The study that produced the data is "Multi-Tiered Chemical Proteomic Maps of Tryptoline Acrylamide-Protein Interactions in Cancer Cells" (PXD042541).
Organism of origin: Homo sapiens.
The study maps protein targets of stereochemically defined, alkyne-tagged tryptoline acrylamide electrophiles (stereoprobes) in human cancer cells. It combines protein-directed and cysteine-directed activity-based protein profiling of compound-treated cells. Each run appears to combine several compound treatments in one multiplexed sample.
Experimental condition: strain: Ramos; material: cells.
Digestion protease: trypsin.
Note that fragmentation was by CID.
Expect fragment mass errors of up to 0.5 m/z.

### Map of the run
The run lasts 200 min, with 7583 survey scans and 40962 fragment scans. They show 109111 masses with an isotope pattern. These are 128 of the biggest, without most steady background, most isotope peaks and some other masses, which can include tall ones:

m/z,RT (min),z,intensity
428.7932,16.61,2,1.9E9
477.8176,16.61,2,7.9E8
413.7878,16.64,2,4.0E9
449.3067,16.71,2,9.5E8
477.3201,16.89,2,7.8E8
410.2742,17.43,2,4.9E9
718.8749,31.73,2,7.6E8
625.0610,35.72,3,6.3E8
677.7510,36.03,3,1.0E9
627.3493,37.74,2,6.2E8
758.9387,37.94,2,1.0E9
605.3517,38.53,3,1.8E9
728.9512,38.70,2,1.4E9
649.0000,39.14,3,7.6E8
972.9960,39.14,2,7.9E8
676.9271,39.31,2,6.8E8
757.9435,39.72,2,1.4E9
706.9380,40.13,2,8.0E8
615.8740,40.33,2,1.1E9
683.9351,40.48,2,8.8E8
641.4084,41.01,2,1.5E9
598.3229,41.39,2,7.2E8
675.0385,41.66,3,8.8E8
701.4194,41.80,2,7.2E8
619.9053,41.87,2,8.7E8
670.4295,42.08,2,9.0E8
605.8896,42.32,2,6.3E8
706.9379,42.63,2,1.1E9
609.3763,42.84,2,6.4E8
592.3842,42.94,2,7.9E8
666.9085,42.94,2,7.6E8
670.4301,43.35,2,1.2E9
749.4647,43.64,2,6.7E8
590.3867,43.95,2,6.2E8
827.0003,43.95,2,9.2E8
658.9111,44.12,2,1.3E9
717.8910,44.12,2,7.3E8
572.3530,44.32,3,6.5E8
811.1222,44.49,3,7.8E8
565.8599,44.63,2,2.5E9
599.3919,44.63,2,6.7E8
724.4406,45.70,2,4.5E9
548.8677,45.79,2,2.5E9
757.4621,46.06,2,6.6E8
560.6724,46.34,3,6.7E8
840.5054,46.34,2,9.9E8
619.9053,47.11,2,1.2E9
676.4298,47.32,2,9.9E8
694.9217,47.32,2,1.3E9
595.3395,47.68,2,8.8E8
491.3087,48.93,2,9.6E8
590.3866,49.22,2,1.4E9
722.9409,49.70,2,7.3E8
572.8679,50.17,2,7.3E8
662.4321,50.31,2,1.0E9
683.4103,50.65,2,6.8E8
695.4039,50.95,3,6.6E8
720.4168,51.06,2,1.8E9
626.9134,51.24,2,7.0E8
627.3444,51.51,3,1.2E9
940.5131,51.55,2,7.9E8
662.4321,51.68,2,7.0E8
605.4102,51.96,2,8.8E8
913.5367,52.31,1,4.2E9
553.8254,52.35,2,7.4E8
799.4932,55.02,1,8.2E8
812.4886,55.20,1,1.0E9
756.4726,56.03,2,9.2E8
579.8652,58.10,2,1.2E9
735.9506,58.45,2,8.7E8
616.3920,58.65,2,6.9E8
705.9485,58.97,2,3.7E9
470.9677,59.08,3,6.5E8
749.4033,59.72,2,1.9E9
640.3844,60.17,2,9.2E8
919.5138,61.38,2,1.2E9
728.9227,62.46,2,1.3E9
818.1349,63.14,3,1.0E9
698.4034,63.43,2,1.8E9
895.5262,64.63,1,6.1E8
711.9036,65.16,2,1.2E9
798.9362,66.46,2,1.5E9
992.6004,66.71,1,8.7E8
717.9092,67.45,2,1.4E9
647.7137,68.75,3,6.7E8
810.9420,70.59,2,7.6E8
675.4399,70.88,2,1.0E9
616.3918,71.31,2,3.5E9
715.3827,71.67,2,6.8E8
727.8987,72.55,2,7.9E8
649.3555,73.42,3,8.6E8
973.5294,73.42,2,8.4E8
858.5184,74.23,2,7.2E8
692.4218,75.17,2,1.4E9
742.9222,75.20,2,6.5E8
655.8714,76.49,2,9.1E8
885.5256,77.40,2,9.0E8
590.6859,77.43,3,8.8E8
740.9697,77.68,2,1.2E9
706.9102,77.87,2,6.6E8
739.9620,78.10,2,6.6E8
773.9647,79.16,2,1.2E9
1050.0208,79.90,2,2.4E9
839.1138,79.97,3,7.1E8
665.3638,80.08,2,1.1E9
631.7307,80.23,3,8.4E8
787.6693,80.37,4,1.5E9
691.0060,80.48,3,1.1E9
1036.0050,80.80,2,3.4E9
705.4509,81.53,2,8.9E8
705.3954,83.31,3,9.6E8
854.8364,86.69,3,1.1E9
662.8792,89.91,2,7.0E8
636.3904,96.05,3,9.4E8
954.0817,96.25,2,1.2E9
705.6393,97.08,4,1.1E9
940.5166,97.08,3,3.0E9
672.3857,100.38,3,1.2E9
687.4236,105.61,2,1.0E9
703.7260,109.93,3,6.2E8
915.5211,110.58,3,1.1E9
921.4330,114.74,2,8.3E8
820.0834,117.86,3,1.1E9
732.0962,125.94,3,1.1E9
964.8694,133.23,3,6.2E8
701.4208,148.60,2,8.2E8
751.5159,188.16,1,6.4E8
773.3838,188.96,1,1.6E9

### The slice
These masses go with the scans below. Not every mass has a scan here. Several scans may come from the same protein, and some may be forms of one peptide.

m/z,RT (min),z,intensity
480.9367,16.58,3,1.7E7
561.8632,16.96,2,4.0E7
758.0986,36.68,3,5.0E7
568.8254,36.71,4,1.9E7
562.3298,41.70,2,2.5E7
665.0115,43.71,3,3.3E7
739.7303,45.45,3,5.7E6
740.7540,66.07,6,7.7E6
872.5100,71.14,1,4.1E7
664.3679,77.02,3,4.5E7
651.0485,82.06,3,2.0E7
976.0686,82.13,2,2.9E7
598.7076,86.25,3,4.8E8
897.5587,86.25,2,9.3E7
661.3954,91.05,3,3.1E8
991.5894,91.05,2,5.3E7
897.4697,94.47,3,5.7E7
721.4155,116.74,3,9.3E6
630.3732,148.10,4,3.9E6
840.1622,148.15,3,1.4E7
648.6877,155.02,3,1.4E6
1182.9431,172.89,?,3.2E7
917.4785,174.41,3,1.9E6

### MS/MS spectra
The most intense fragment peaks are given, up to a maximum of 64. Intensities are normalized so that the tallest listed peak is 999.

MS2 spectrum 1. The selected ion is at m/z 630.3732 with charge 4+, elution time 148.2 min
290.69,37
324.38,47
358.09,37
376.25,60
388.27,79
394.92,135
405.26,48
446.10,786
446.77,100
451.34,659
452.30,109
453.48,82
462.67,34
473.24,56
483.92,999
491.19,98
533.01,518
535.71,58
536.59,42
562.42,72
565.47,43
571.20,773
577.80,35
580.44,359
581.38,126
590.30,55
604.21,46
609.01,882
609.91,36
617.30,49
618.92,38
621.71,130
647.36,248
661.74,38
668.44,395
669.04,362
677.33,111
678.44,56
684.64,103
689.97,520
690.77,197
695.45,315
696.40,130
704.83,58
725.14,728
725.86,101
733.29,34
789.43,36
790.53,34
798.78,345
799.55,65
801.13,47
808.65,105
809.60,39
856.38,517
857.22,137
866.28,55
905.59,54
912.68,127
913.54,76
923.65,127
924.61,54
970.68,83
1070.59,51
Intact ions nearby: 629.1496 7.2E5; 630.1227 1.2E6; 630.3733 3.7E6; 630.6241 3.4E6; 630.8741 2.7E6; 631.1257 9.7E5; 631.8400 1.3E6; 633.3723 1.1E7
Peaks accounted for:
ion	m/z
a1	376.25
b5++	394.92
y1	451.34
y1 13C	452.30
y2	580.44
y2 13C	581.38
b3	590.30
b7++	668.44
y3-H2O	677.33
y3	695.45
y3 13C	696.40
b8++	725.14
b9++	798.78
y4 or y8++	808.65
b10++	856.38
y9++	866.28
y5-H2O	905.59
b11++	912.68
y5	923.65
y5 13C	924.61
y6	1070.59
Peptide: (tmtpro)-VGEVVDK(tmtpro)LFDLDEK(tmtpro), probability 0.99
Protein: Protein SAAL1 (SAAL1, Q96ER3)

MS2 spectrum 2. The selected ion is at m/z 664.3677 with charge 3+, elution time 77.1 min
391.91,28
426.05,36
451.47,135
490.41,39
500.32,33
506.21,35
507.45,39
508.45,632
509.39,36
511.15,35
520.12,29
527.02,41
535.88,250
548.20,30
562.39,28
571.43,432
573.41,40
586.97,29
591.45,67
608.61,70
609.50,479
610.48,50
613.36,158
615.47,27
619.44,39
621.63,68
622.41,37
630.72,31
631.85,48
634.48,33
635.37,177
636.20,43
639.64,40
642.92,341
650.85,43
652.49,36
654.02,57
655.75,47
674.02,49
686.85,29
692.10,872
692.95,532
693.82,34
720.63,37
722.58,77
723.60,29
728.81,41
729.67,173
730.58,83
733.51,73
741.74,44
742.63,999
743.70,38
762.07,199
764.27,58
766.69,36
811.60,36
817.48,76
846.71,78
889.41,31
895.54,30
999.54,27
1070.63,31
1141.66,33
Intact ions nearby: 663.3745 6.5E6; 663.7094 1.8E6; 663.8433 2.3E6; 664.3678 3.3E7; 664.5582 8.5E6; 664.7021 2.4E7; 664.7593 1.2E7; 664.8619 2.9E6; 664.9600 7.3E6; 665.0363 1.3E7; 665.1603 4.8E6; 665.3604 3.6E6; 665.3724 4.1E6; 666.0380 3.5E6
Peaks accounted for:
ion	m/z
y1	451.47
y2	508.45
y2 13C	509.39
b6++	535.88
b7++	571.43
y3-H2O	591.45
y3	609.50
y3 13C	610.48
b8++	635.37
b9++	692.10
y4	722.58
y4 13C	723.60
b10++	742.63
b11-H2O++	762.07
b5	999.54
b6	1070.63
b7	1141.66
Peptide: (tmtpro)-LC(cam)YEEAAQITGK(tmtpro), probability 0.99
Protein: Nuclear GTPase SLIP-GC (NUGGC, Q68CJ6)

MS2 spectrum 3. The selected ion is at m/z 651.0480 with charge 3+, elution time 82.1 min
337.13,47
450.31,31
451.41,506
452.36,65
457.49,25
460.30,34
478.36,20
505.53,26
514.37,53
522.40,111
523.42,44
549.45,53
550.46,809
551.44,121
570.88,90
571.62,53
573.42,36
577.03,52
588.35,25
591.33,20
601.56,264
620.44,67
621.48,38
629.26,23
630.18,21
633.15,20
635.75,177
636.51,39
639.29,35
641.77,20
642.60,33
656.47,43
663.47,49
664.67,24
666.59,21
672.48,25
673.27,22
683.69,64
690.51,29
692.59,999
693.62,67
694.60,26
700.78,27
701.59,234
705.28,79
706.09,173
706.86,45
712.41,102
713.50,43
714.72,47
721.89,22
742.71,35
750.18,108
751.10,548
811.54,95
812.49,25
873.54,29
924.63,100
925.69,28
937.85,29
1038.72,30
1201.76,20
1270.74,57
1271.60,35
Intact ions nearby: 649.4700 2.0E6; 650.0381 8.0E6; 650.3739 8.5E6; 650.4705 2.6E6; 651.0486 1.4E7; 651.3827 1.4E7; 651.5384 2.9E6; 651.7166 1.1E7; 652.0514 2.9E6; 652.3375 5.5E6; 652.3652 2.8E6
Peaks accounted for:
ion	m/z
y1	451.41
y1 13C	452.36
y6++	514.37
y2	550.46
y2 13C	551.44
y7++	570.88
b10++	601.56
y8++	620.44
b11-H2O++	635.75
y3	663.47
y3 13C	664.67
b12-H2O++	692.59
b12++	701.59
b6	712.41
b6 13C	713.50
b13++	751.10
b7	811.54
b7 13C	812.49
b8	924.63
b8 13C	925.69
b9	1038.72
b10	1201.76
b11-H2O	1270.74
b11-H2O 13C	1271.60
Peptide: LQDQQVVINYSIVK(tmtpro), probability 0.99
Protein: Ena/VASP-like protein (EVL, Q9UI08)

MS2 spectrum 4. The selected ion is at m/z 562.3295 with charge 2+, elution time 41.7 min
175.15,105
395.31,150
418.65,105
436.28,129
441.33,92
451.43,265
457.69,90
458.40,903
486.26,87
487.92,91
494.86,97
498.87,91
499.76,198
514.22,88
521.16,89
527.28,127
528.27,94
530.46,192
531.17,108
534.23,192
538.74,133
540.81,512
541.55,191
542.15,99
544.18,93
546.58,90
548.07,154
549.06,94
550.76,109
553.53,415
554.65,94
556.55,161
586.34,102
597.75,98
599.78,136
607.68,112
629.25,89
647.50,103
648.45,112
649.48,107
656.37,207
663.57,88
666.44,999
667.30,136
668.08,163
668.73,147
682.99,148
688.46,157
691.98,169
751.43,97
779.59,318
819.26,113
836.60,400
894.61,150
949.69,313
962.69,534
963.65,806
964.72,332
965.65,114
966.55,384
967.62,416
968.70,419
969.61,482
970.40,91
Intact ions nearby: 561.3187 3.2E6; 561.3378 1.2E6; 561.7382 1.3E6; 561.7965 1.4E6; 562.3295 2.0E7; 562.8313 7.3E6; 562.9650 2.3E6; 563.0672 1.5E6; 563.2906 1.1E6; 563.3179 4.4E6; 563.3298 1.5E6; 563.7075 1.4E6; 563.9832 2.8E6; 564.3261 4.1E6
Peaks accounted for:
ion	m/z
y1	175.15
b1	436.28
y4	458.40
parent-H2O++	553.53
b3-H2O	648.45
b3	666.44
b3 13C	667.30
y6	688.46
b4	779.59
b5	836.60
b6	949.69
Peptide: (tmtpro)-MTEIGIR, probability 0.95
Protein: Nuclear GTPase SLIP-GC (NUGGC, Q68CJ6)

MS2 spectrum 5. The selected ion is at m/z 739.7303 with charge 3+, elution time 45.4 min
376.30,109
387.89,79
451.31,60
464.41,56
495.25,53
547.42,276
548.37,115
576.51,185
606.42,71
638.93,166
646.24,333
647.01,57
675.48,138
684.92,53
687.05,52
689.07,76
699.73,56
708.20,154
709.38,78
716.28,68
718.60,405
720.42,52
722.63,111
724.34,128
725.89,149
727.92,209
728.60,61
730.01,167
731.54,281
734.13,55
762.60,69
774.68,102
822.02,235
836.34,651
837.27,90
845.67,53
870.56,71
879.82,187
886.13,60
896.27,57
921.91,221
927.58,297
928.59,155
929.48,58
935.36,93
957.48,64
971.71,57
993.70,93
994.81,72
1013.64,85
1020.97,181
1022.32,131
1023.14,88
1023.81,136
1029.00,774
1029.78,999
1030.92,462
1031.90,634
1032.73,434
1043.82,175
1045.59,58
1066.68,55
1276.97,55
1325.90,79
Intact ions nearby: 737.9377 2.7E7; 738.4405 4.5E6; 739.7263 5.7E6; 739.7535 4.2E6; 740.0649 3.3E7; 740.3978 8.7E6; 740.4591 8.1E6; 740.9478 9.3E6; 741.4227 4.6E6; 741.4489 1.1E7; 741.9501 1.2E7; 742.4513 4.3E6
Peaks accounted for:
ion	m/z
b1	376.30
y9++	464.41
y5	547.42
y5 13C	548.37
b3	576.51
b10++	646.24
b4	675.48
y13++	687.05
y14++	722.63
b13-H2O++	762.60
b5	774.68
b14++	836.34
b6	845.67
b15-H2O++	870.56
b15++	879.82
y17++	886.13
y18++	921.91
y9	927.58
y9 13C	928.59
b17++	971.71
b18++	1022.32
y10-NH3	1066.68
Peptide: (tmtpro)-AAEVVASAMRPGPESPSTR, probability 0.99
Protein: Isoform 2 of AP-4 complex accessory subunit Tepsin (TEPSIN, Q96N21-2)

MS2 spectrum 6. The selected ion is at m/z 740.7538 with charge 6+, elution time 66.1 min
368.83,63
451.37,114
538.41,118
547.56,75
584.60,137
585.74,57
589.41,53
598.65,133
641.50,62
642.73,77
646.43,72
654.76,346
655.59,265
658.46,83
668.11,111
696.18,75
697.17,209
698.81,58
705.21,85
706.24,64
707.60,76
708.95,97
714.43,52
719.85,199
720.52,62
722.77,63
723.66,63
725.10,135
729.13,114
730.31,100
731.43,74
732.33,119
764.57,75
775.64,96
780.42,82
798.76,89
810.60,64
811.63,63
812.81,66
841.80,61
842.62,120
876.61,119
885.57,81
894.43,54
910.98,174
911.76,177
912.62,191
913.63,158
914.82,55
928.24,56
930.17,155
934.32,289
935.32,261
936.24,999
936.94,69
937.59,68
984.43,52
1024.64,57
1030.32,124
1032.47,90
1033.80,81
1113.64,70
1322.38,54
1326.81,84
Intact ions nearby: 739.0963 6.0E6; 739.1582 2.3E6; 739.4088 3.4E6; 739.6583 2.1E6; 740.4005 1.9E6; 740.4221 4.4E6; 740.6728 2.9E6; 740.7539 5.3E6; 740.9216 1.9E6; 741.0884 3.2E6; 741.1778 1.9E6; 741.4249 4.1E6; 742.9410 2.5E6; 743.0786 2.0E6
Peaks accounted for: nothing assigned
Peptide: no confident match

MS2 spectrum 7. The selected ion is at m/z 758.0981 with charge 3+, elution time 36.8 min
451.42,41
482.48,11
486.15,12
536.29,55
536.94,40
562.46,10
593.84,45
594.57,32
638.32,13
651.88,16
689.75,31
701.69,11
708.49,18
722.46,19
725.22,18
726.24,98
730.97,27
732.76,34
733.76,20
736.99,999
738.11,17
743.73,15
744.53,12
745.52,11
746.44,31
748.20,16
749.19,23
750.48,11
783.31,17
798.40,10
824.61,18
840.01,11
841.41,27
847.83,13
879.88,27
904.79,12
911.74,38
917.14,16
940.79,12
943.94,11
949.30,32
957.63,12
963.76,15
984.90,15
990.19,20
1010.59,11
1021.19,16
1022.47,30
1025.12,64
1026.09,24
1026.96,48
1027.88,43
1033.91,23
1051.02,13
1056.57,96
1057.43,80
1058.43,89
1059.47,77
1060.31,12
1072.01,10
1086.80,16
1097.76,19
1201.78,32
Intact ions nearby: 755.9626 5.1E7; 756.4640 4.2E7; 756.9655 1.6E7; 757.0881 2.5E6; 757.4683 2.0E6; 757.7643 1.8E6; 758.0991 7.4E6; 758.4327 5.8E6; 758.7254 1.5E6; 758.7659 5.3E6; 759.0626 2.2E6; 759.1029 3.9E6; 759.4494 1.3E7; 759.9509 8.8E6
Peaks accounted for:
ion	m/z
y1	451.42
y5++	593.84
b11++	911.74
y11++	949.30
Peptide: (tmtpro)-ASVM(ox)VYDDTSK(tmtpro)K(tmtpro), probability 0.90
Protein: Ena/VASP-like protein (EVL, Q9UI08)

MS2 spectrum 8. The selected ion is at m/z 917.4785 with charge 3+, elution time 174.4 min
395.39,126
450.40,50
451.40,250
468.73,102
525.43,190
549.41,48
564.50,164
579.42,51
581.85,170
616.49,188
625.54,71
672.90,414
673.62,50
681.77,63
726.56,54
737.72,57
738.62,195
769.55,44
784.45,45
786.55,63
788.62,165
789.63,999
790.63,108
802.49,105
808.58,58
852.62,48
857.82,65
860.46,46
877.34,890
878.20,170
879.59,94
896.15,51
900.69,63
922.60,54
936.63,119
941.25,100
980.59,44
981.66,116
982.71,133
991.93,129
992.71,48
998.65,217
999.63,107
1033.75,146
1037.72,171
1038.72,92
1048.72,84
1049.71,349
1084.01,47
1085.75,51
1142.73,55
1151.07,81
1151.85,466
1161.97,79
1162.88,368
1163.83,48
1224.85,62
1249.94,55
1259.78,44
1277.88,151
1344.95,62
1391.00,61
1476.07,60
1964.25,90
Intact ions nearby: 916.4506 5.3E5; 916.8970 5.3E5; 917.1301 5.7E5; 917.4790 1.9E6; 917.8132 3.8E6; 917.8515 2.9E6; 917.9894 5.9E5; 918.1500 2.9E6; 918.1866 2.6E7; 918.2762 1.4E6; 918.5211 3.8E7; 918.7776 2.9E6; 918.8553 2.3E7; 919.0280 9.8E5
Peaks accounted for:
ion	m/z
y5	579.42
y6	726.56
b7	769.55
y7-NH3	808.58
y15++	877.34
y8	922.60
y16++	941.25
b9-H2O	980.59
y17-H2O++	982.71
y17++	991.93
b9	998.65
b9 13C	999.63
y9	1037.72
y9 13C	1038.72
y19++	1084.01
Peptide: IDLNEALTQPVYDQIDPVFGSIFR, probability 0.90
Protein: Nuclear GTPase SLIP-GC (NUGGC, Q68CJ6)

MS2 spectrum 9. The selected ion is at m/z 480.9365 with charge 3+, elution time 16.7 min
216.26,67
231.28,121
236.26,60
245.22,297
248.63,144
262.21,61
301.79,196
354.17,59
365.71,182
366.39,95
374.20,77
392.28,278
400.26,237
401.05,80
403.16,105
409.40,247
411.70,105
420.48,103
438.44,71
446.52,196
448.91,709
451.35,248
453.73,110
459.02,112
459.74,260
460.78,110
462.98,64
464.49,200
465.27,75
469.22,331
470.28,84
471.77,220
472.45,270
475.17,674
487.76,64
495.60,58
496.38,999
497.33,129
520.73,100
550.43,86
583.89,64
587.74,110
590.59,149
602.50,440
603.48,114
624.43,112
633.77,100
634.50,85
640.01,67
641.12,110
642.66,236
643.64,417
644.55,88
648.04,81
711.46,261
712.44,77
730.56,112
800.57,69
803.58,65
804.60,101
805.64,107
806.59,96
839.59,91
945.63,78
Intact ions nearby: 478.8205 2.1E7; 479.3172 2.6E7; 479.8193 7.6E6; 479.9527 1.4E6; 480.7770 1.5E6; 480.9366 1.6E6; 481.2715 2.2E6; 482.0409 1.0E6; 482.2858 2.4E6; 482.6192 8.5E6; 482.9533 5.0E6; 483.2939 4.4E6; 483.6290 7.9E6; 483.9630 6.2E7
Peaks accounted for:
ion	m/z
y2-NH3 or b2++	245.22
y2	262.21
b1	392.28
b5++	409.40
y7++	420.48
b6-H2O++	464.49
parent-H2O+++	475.17
y4	496.38
y4 13C	497.33
b8++	590.59
b3	602.50
b3 13C	603.48
y5	624.43
y6	711.46
b4	730.56
b5-NH3	800.57
y7	839.59
b6	945.63
Peptide: (tmtpro)-SPLQSQPHSR, probability 0.99
Protein: Ena/VASP-like protein (EVL, Q9UI08)

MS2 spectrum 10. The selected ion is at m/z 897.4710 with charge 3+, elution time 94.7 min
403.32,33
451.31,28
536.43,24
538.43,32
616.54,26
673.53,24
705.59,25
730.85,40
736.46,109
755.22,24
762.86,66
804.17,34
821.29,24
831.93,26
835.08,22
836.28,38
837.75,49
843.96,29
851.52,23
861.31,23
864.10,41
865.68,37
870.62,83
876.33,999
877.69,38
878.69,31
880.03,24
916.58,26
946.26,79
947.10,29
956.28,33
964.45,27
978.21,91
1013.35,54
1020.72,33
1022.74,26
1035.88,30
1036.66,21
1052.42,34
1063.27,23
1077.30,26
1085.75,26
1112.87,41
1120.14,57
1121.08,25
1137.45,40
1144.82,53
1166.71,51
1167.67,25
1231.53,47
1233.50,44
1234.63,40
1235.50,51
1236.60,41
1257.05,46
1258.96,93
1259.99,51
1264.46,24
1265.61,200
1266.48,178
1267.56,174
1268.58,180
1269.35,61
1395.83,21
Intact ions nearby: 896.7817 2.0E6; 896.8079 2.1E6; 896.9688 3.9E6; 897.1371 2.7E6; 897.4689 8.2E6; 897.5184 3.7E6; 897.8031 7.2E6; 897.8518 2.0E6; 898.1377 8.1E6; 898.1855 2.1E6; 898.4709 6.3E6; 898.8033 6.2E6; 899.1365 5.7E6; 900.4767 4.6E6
Peaks accounted for:
ion	m/z
y3	403.32
y6	736.46
y7	851.52
b11++	864.10
y8	964.45
b13++	978.21
y18++	1120.14
b16++	1144.82
b18++	1258.96
Peptide: (tmtpro)-M(ox)K(tmtpro)PAGSVNDMALDAFDLDR, probability 0.99
Protein: Ena/VASP-like protein (EVL, Q9UI08)

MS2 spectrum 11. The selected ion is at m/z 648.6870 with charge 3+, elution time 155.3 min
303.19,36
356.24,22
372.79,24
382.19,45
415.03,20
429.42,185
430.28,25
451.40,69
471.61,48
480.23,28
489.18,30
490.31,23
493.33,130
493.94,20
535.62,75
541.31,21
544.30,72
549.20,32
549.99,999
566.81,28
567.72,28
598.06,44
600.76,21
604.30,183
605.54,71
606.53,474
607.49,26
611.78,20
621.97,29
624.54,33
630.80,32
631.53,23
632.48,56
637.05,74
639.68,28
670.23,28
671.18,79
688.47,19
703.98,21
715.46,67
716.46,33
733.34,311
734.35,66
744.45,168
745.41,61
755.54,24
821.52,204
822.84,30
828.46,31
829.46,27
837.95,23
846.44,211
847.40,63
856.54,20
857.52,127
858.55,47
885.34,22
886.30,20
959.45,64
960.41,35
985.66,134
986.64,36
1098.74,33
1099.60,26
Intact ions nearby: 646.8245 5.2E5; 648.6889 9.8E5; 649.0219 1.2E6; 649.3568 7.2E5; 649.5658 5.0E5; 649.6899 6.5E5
Peaks accounted for:
ion	m/z
y2	303.19
y3-H2O	356.24
b4++	429.42
y8++	480.23
y4	489.18
b5++	493.33
y9++	544.30
b6++	549.99
y5	604.30
b7++	606.53
y6	733.34
y6 13C	734.35
b3	744.45
b3 13C	745.41
b11++	821.52
y7-H2O	828.46
y7	846.44
y7 13C	847.40
b4	857.52
b4 13C	858.55
y8	959.45
y8 13C	960.41
b5	985.66
b5 13C	986.64
b6	1098.74
b6 13C	1099.60
Peptide: (tmtpro)-YYLIQLLEDDAQR, probability 0.99
Protein: Poly [ADP-ribose] polymerase 2 (PARP2, Q9UGN5)

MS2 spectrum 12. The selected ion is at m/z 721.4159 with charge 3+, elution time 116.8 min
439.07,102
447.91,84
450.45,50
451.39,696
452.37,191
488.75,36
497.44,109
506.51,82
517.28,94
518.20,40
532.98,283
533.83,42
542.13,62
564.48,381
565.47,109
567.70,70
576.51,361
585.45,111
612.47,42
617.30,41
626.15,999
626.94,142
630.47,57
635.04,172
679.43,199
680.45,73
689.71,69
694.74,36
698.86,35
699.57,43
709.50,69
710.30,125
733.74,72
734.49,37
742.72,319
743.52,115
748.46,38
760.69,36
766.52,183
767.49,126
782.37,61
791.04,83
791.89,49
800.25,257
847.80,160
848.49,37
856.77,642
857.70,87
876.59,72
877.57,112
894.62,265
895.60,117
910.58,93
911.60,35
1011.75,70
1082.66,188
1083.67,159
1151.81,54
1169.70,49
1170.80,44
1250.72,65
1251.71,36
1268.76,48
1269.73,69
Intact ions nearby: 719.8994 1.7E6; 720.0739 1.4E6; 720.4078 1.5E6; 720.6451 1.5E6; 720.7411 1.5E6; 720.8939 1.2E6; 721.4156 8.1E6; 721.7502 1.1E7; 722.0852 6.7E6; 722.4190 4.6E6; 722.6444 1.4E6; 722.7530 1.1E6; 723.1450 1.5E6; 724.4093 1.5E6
Peaks accounted for:
ion	m/z
y5++	447.91
y1	451.39
y1 13C	452.37
b6++	506.51
b7-H2O++	532.98
y2	564.48
y2 13C	565.47
y8++	576.51
b8++	585.45
b9-H2O++	626.15
b9++	635.04
y3	679.43
y3 13C	680.45
b10++	698.86
b11++	742.72
y4-H2O	748.46
y4	766.52
b12-H2O++	791.04
b12++	800.25
b13-H2O++	847.80
b13++	856.77
y5-H2O	876.59
y5-NH3	877.57
y5	894.62
y5 13C	895.60
b5	910.58
b5 13C	911.60
b6	1011.75
b7	1082.66
b7 13C	1083.67
y8	1151.81
b8	1169.70
b8 13C	1170.80
b9-H2O	1250.72
b9-H2O 13C	1251.71
b9	1268.76
Peptide: (tmtpro)-IYESLTASVQSDLK(tmtpro), probability 0.99
Protein: Nuclear GTPase SLIP-GC (NUGGC, Q68CJ6)

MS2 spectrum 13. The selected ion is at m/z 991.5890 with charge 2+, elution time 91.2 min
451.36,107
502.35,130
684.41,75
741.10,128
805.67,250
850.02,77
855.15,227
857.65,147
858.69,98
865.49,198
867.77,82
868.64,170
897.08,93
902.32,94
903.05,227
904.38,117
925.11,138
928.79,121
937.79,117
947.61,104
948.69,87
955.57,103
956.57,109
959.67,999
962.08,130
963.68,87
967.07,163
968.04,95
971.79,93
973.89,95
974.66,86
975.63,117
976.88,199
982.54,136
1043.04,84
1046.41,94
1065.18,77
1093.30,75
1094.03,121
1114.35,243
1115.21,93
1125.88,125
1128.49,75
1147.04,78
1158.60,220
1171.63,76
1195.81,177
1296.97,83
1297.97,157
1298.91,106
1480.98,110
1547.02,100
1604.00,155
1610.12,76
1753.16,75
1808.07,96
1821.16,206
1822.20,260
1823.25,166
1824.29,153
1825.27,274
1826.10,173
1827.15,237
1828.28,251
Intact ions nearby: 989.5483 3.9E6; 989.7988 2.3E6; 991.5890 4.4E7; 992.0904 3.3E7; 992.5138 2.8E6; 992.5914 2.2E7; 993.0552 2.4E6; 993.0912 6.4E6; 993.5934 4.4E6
Peaks accounted for:
ion	m/z
y4	502.35
b7++	741.10
b8++	805.67
b9++	855.15
y7	857.65
y7 13C	858.69
b2	868.64
parent-H2O++	982.54
b4	1125.88
b7	1480.98
y10	1547.02
b8	1610.12
b10	1808.07
Peptide: (tmtpro)-MK(tmtpro)QEILEEVVR, probability 0.99
Protein: Ena/VASP-like protein (EVL, Q9UI08)

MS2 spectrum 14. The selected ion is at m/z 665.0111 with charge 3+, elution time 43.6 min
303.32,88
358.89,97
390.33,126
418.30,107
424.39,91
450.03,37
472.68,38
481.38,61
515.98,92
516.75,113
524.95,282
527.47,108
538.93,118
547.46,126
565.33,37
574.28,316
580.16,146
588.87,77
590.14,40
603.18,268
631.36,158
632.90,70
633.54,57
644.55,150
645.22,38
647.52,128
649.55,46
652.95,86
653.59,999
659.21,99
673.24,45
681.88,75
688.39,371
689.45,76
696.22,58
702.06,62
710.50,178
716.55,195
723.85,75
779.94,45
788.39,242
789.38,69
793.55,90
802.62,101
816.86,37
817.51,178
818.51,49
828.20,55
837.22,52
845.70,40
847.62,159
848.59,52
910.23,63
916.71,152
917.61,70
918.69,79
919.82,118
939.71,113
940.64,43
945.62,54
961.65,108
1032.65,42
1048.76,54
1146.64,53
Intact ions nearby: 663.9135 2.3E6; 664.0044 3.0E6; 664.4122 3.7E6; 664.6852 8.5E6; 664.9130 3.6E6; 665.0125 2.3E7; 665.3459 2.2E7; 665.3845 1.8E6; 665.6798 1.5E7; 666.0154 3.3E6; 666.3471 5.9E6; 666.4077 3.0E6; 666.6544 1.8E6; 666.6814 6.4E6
Peaks accounted for:
ion	m/z
y2	303.32
b4++	358.89
y3	390.33
b5++	424.39
y10++	516.75
b7++	524.95
y5	574.28
b8++	588.87
y6	631.36
b9-H2O++	644.55
b9++	653.59
parent-H2O+++	659.21
b10++	681.88
y7	688.39
y7 13C	689.45
b11++	710.50
b4	716.55
b13-H2O++	793.55
b13++	802.62
y8	817.51
y8 13C	818.51
b5	847.62
b5 13C	848.59
b15++	910.23
y9	945.62
b6	961.65
y10	1032.65
b7	1048.76
y11	1146.64
Peptide: (tmtpro)-ALNIMNSQEGGPSSQR, probability 0.99
Protein: Ena/VASP-like protein (EVL, Q9UI08)

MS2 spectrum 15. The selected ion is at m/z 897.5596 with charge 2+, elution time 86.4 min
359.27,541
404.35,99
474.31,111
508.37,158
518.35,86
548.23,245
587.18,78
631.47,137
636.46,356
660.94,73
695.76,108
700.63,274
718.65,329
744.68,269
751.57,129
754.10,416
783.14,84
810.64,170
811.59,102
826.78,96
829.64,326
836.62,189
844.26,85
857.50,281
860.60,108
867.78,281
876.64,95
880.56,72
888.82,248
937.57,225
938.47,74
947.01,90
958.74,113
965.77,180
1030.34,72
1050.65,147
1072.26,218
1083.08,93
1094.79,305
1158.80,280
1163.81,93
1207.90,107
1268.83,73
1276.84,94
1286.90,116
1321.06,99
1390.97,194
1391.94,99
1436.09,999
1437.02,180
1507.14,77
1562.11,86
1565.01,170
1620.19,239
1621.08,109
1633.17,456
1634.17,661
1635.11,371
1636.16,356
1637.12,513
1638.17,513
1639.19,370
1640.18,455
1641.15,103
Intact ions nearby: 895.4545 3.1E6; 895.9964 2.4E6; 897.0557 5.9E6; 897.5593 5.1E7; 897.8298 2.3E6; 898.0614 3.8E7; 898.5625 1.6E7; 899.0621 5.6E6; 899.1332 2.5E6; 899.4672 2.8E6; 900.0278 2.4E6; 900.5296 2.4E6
Peaks accounted for:
ion	m/z
y3	359.27
b1	404.35
y4	474.31
b6++	660.94
y6	700.63
b7++	718.65
b8++	754.10
b9++	810.64
y7	829.64
b2	836.62
parent-H2O++	888.82
y8	958.74
b3	965.77
b4	1094.79
b5	1207.90
b6	1321.06
y9	1390.97
y9 13C	1391.94
b7	1436.09
b7 13C	1437.02
b8	1507.14
b9	1620.19
b9 13C	1621.08
Peptide: (tmtpro)-VK(tmtpro)EEIIDAIR, probability 0.99
Protein: Ena/VASP-like protein (EVL, Q9UI08)

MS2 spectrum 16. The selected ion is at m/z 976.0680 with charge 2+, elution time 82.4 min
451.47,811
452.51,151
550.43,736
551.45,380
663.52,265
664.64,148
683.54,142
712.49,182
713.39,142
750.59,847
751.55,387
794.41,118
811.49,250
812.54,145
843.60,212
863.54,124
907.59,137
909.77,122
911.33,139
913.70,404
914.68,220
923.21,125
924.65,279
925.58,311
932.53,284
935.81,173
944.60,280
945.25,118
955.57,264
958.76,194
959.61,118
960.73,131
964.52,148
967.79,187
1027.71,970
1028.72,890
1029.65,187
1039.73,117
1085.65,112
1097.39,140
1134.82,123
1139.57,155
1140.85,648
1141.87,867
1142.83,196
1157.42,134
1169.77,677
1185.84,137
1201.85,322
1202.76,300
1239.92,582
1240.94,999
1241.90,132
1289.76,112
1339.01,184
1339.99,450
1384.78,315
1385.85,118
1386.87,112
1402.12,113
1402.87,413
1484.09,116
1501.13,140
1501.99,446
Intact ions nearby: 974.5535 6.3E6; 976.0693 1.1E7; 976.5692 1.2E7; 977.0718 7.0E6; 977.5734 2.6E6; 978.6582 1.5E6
Same neutral mass as scan 3, at another charge and at about the same time. Recurring here: that scan's b6, b7, b8, b10, y1, y2 and y3.
Peaks accounted for:
ion	m/z
y1	451.47
y1 13C	452.51
y2	550.43
y3	663.52
y3 13C	664.64
b6	712.49
y4	750.59
y4 13C	751.55
b7	811.49
b7 13C	812.54
b8-NH3	907.59
y5	913.70
y5 13C	914.68
b8	924.65
y6	1027.71
y7	1140.85
b10	1201.85
b10 13C	1202.76
y8	1239.92
y9	1339.01
Peptide: LQDQQVVINYSIVK(tmtpro), probability 0.99
Protein: Ena/VASP-like protein (EVL, Q9UI08)

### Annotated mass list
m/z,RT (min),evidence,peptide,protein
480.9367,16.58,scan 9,(tmtpro)-SPLQSQPHSR,EVL
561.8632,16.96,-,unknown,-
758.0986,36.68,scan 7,(tmtpro)-ASVM(ox)VYDDTSK(tmtpro)K(tmtpro),EVL
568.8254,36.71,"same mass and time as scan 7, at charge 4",(tmtpro)-ASVM(ox)VYDDTSK(tmtpro)K(tmtpro),EVL
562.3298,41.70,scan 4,(tmtpro)-MTEIGIR,NUGGC
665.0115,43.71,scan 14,(tmtpro)-ALNIMNSQEGGPSSQR,EVL
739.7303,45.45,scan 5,(tmtpro)-AAEVVASAMRPGPESPSTR,TEPSIN
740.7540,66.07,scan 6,unknown,-
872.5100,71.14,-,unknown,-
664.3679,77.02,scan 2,(tmtpro)-LC(cam)YEEAAQITGK(tmtpro),NUGGC
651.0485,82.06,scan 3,LQDQQVVINYSIVK(tmtpro),EVL
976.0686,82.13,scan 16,LQDQQVVINYSIVK(tmtpro),EVL
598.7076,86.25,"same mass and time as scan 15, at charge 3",(tmtpro)-VK(tmtpro)EEIIDAIR,EVL
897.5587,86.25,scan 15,(tmtpro)-VK(tmtpro)EEIIDAIR,EVL
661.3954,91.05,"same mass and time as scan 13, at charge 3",(tmtpro)-MK(tmtpro)QEILEEVVR,EVL
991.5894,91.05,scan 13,(tmtpro)-MK(tmtpro)QEILEEVVR,EVL
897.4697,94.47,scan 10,(tmtpro)-M(ox)K(tmtpro)PAGSVNDMALDAFDLDR,EVL
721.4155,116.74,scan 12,(tmtpro)-IYESLTASVQSDLK(tmtpro),NUGGC
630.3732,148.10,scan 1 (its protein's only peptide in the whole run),(tmtpro)-VGEVVDK(tmtpro)LFDLDEK(tmtpro),SAAL1 (rests on one peptide)
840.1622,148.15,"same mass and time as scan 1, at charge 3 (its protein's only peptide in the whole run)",(tmtpro)-VGEVVDK(tmtpro)LFDLDEK(tmtpro),SAAL1 (rests on one peptide)
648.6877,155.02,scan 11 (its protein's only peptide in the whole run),(tmtpro)-YYLIQLLEDDAQR,PARP2 (rests on one peptide)
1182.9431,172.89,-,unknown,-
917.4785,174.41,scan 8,IDLNEALTQPVYDQIDPVFGSIFR,NUGGC

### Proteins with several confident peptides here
- Scans 2, 4, 8 and 12: 4 peptides of Nuclear GTPase SLIP-GC (NUGGC, Q68CJ6). These scans cover residues 567-590, 614-620 and 655-680 of its 796 residues.
- Scans 3, 7, 9, 10, 13, 14, 15 and 16: 7 peptides of Ena/VASP-like protein (EVL, Q9UI08). These scans cover residues 11-22, 54-67, 108-123, 354-393 and 398-407 of its 416 residues.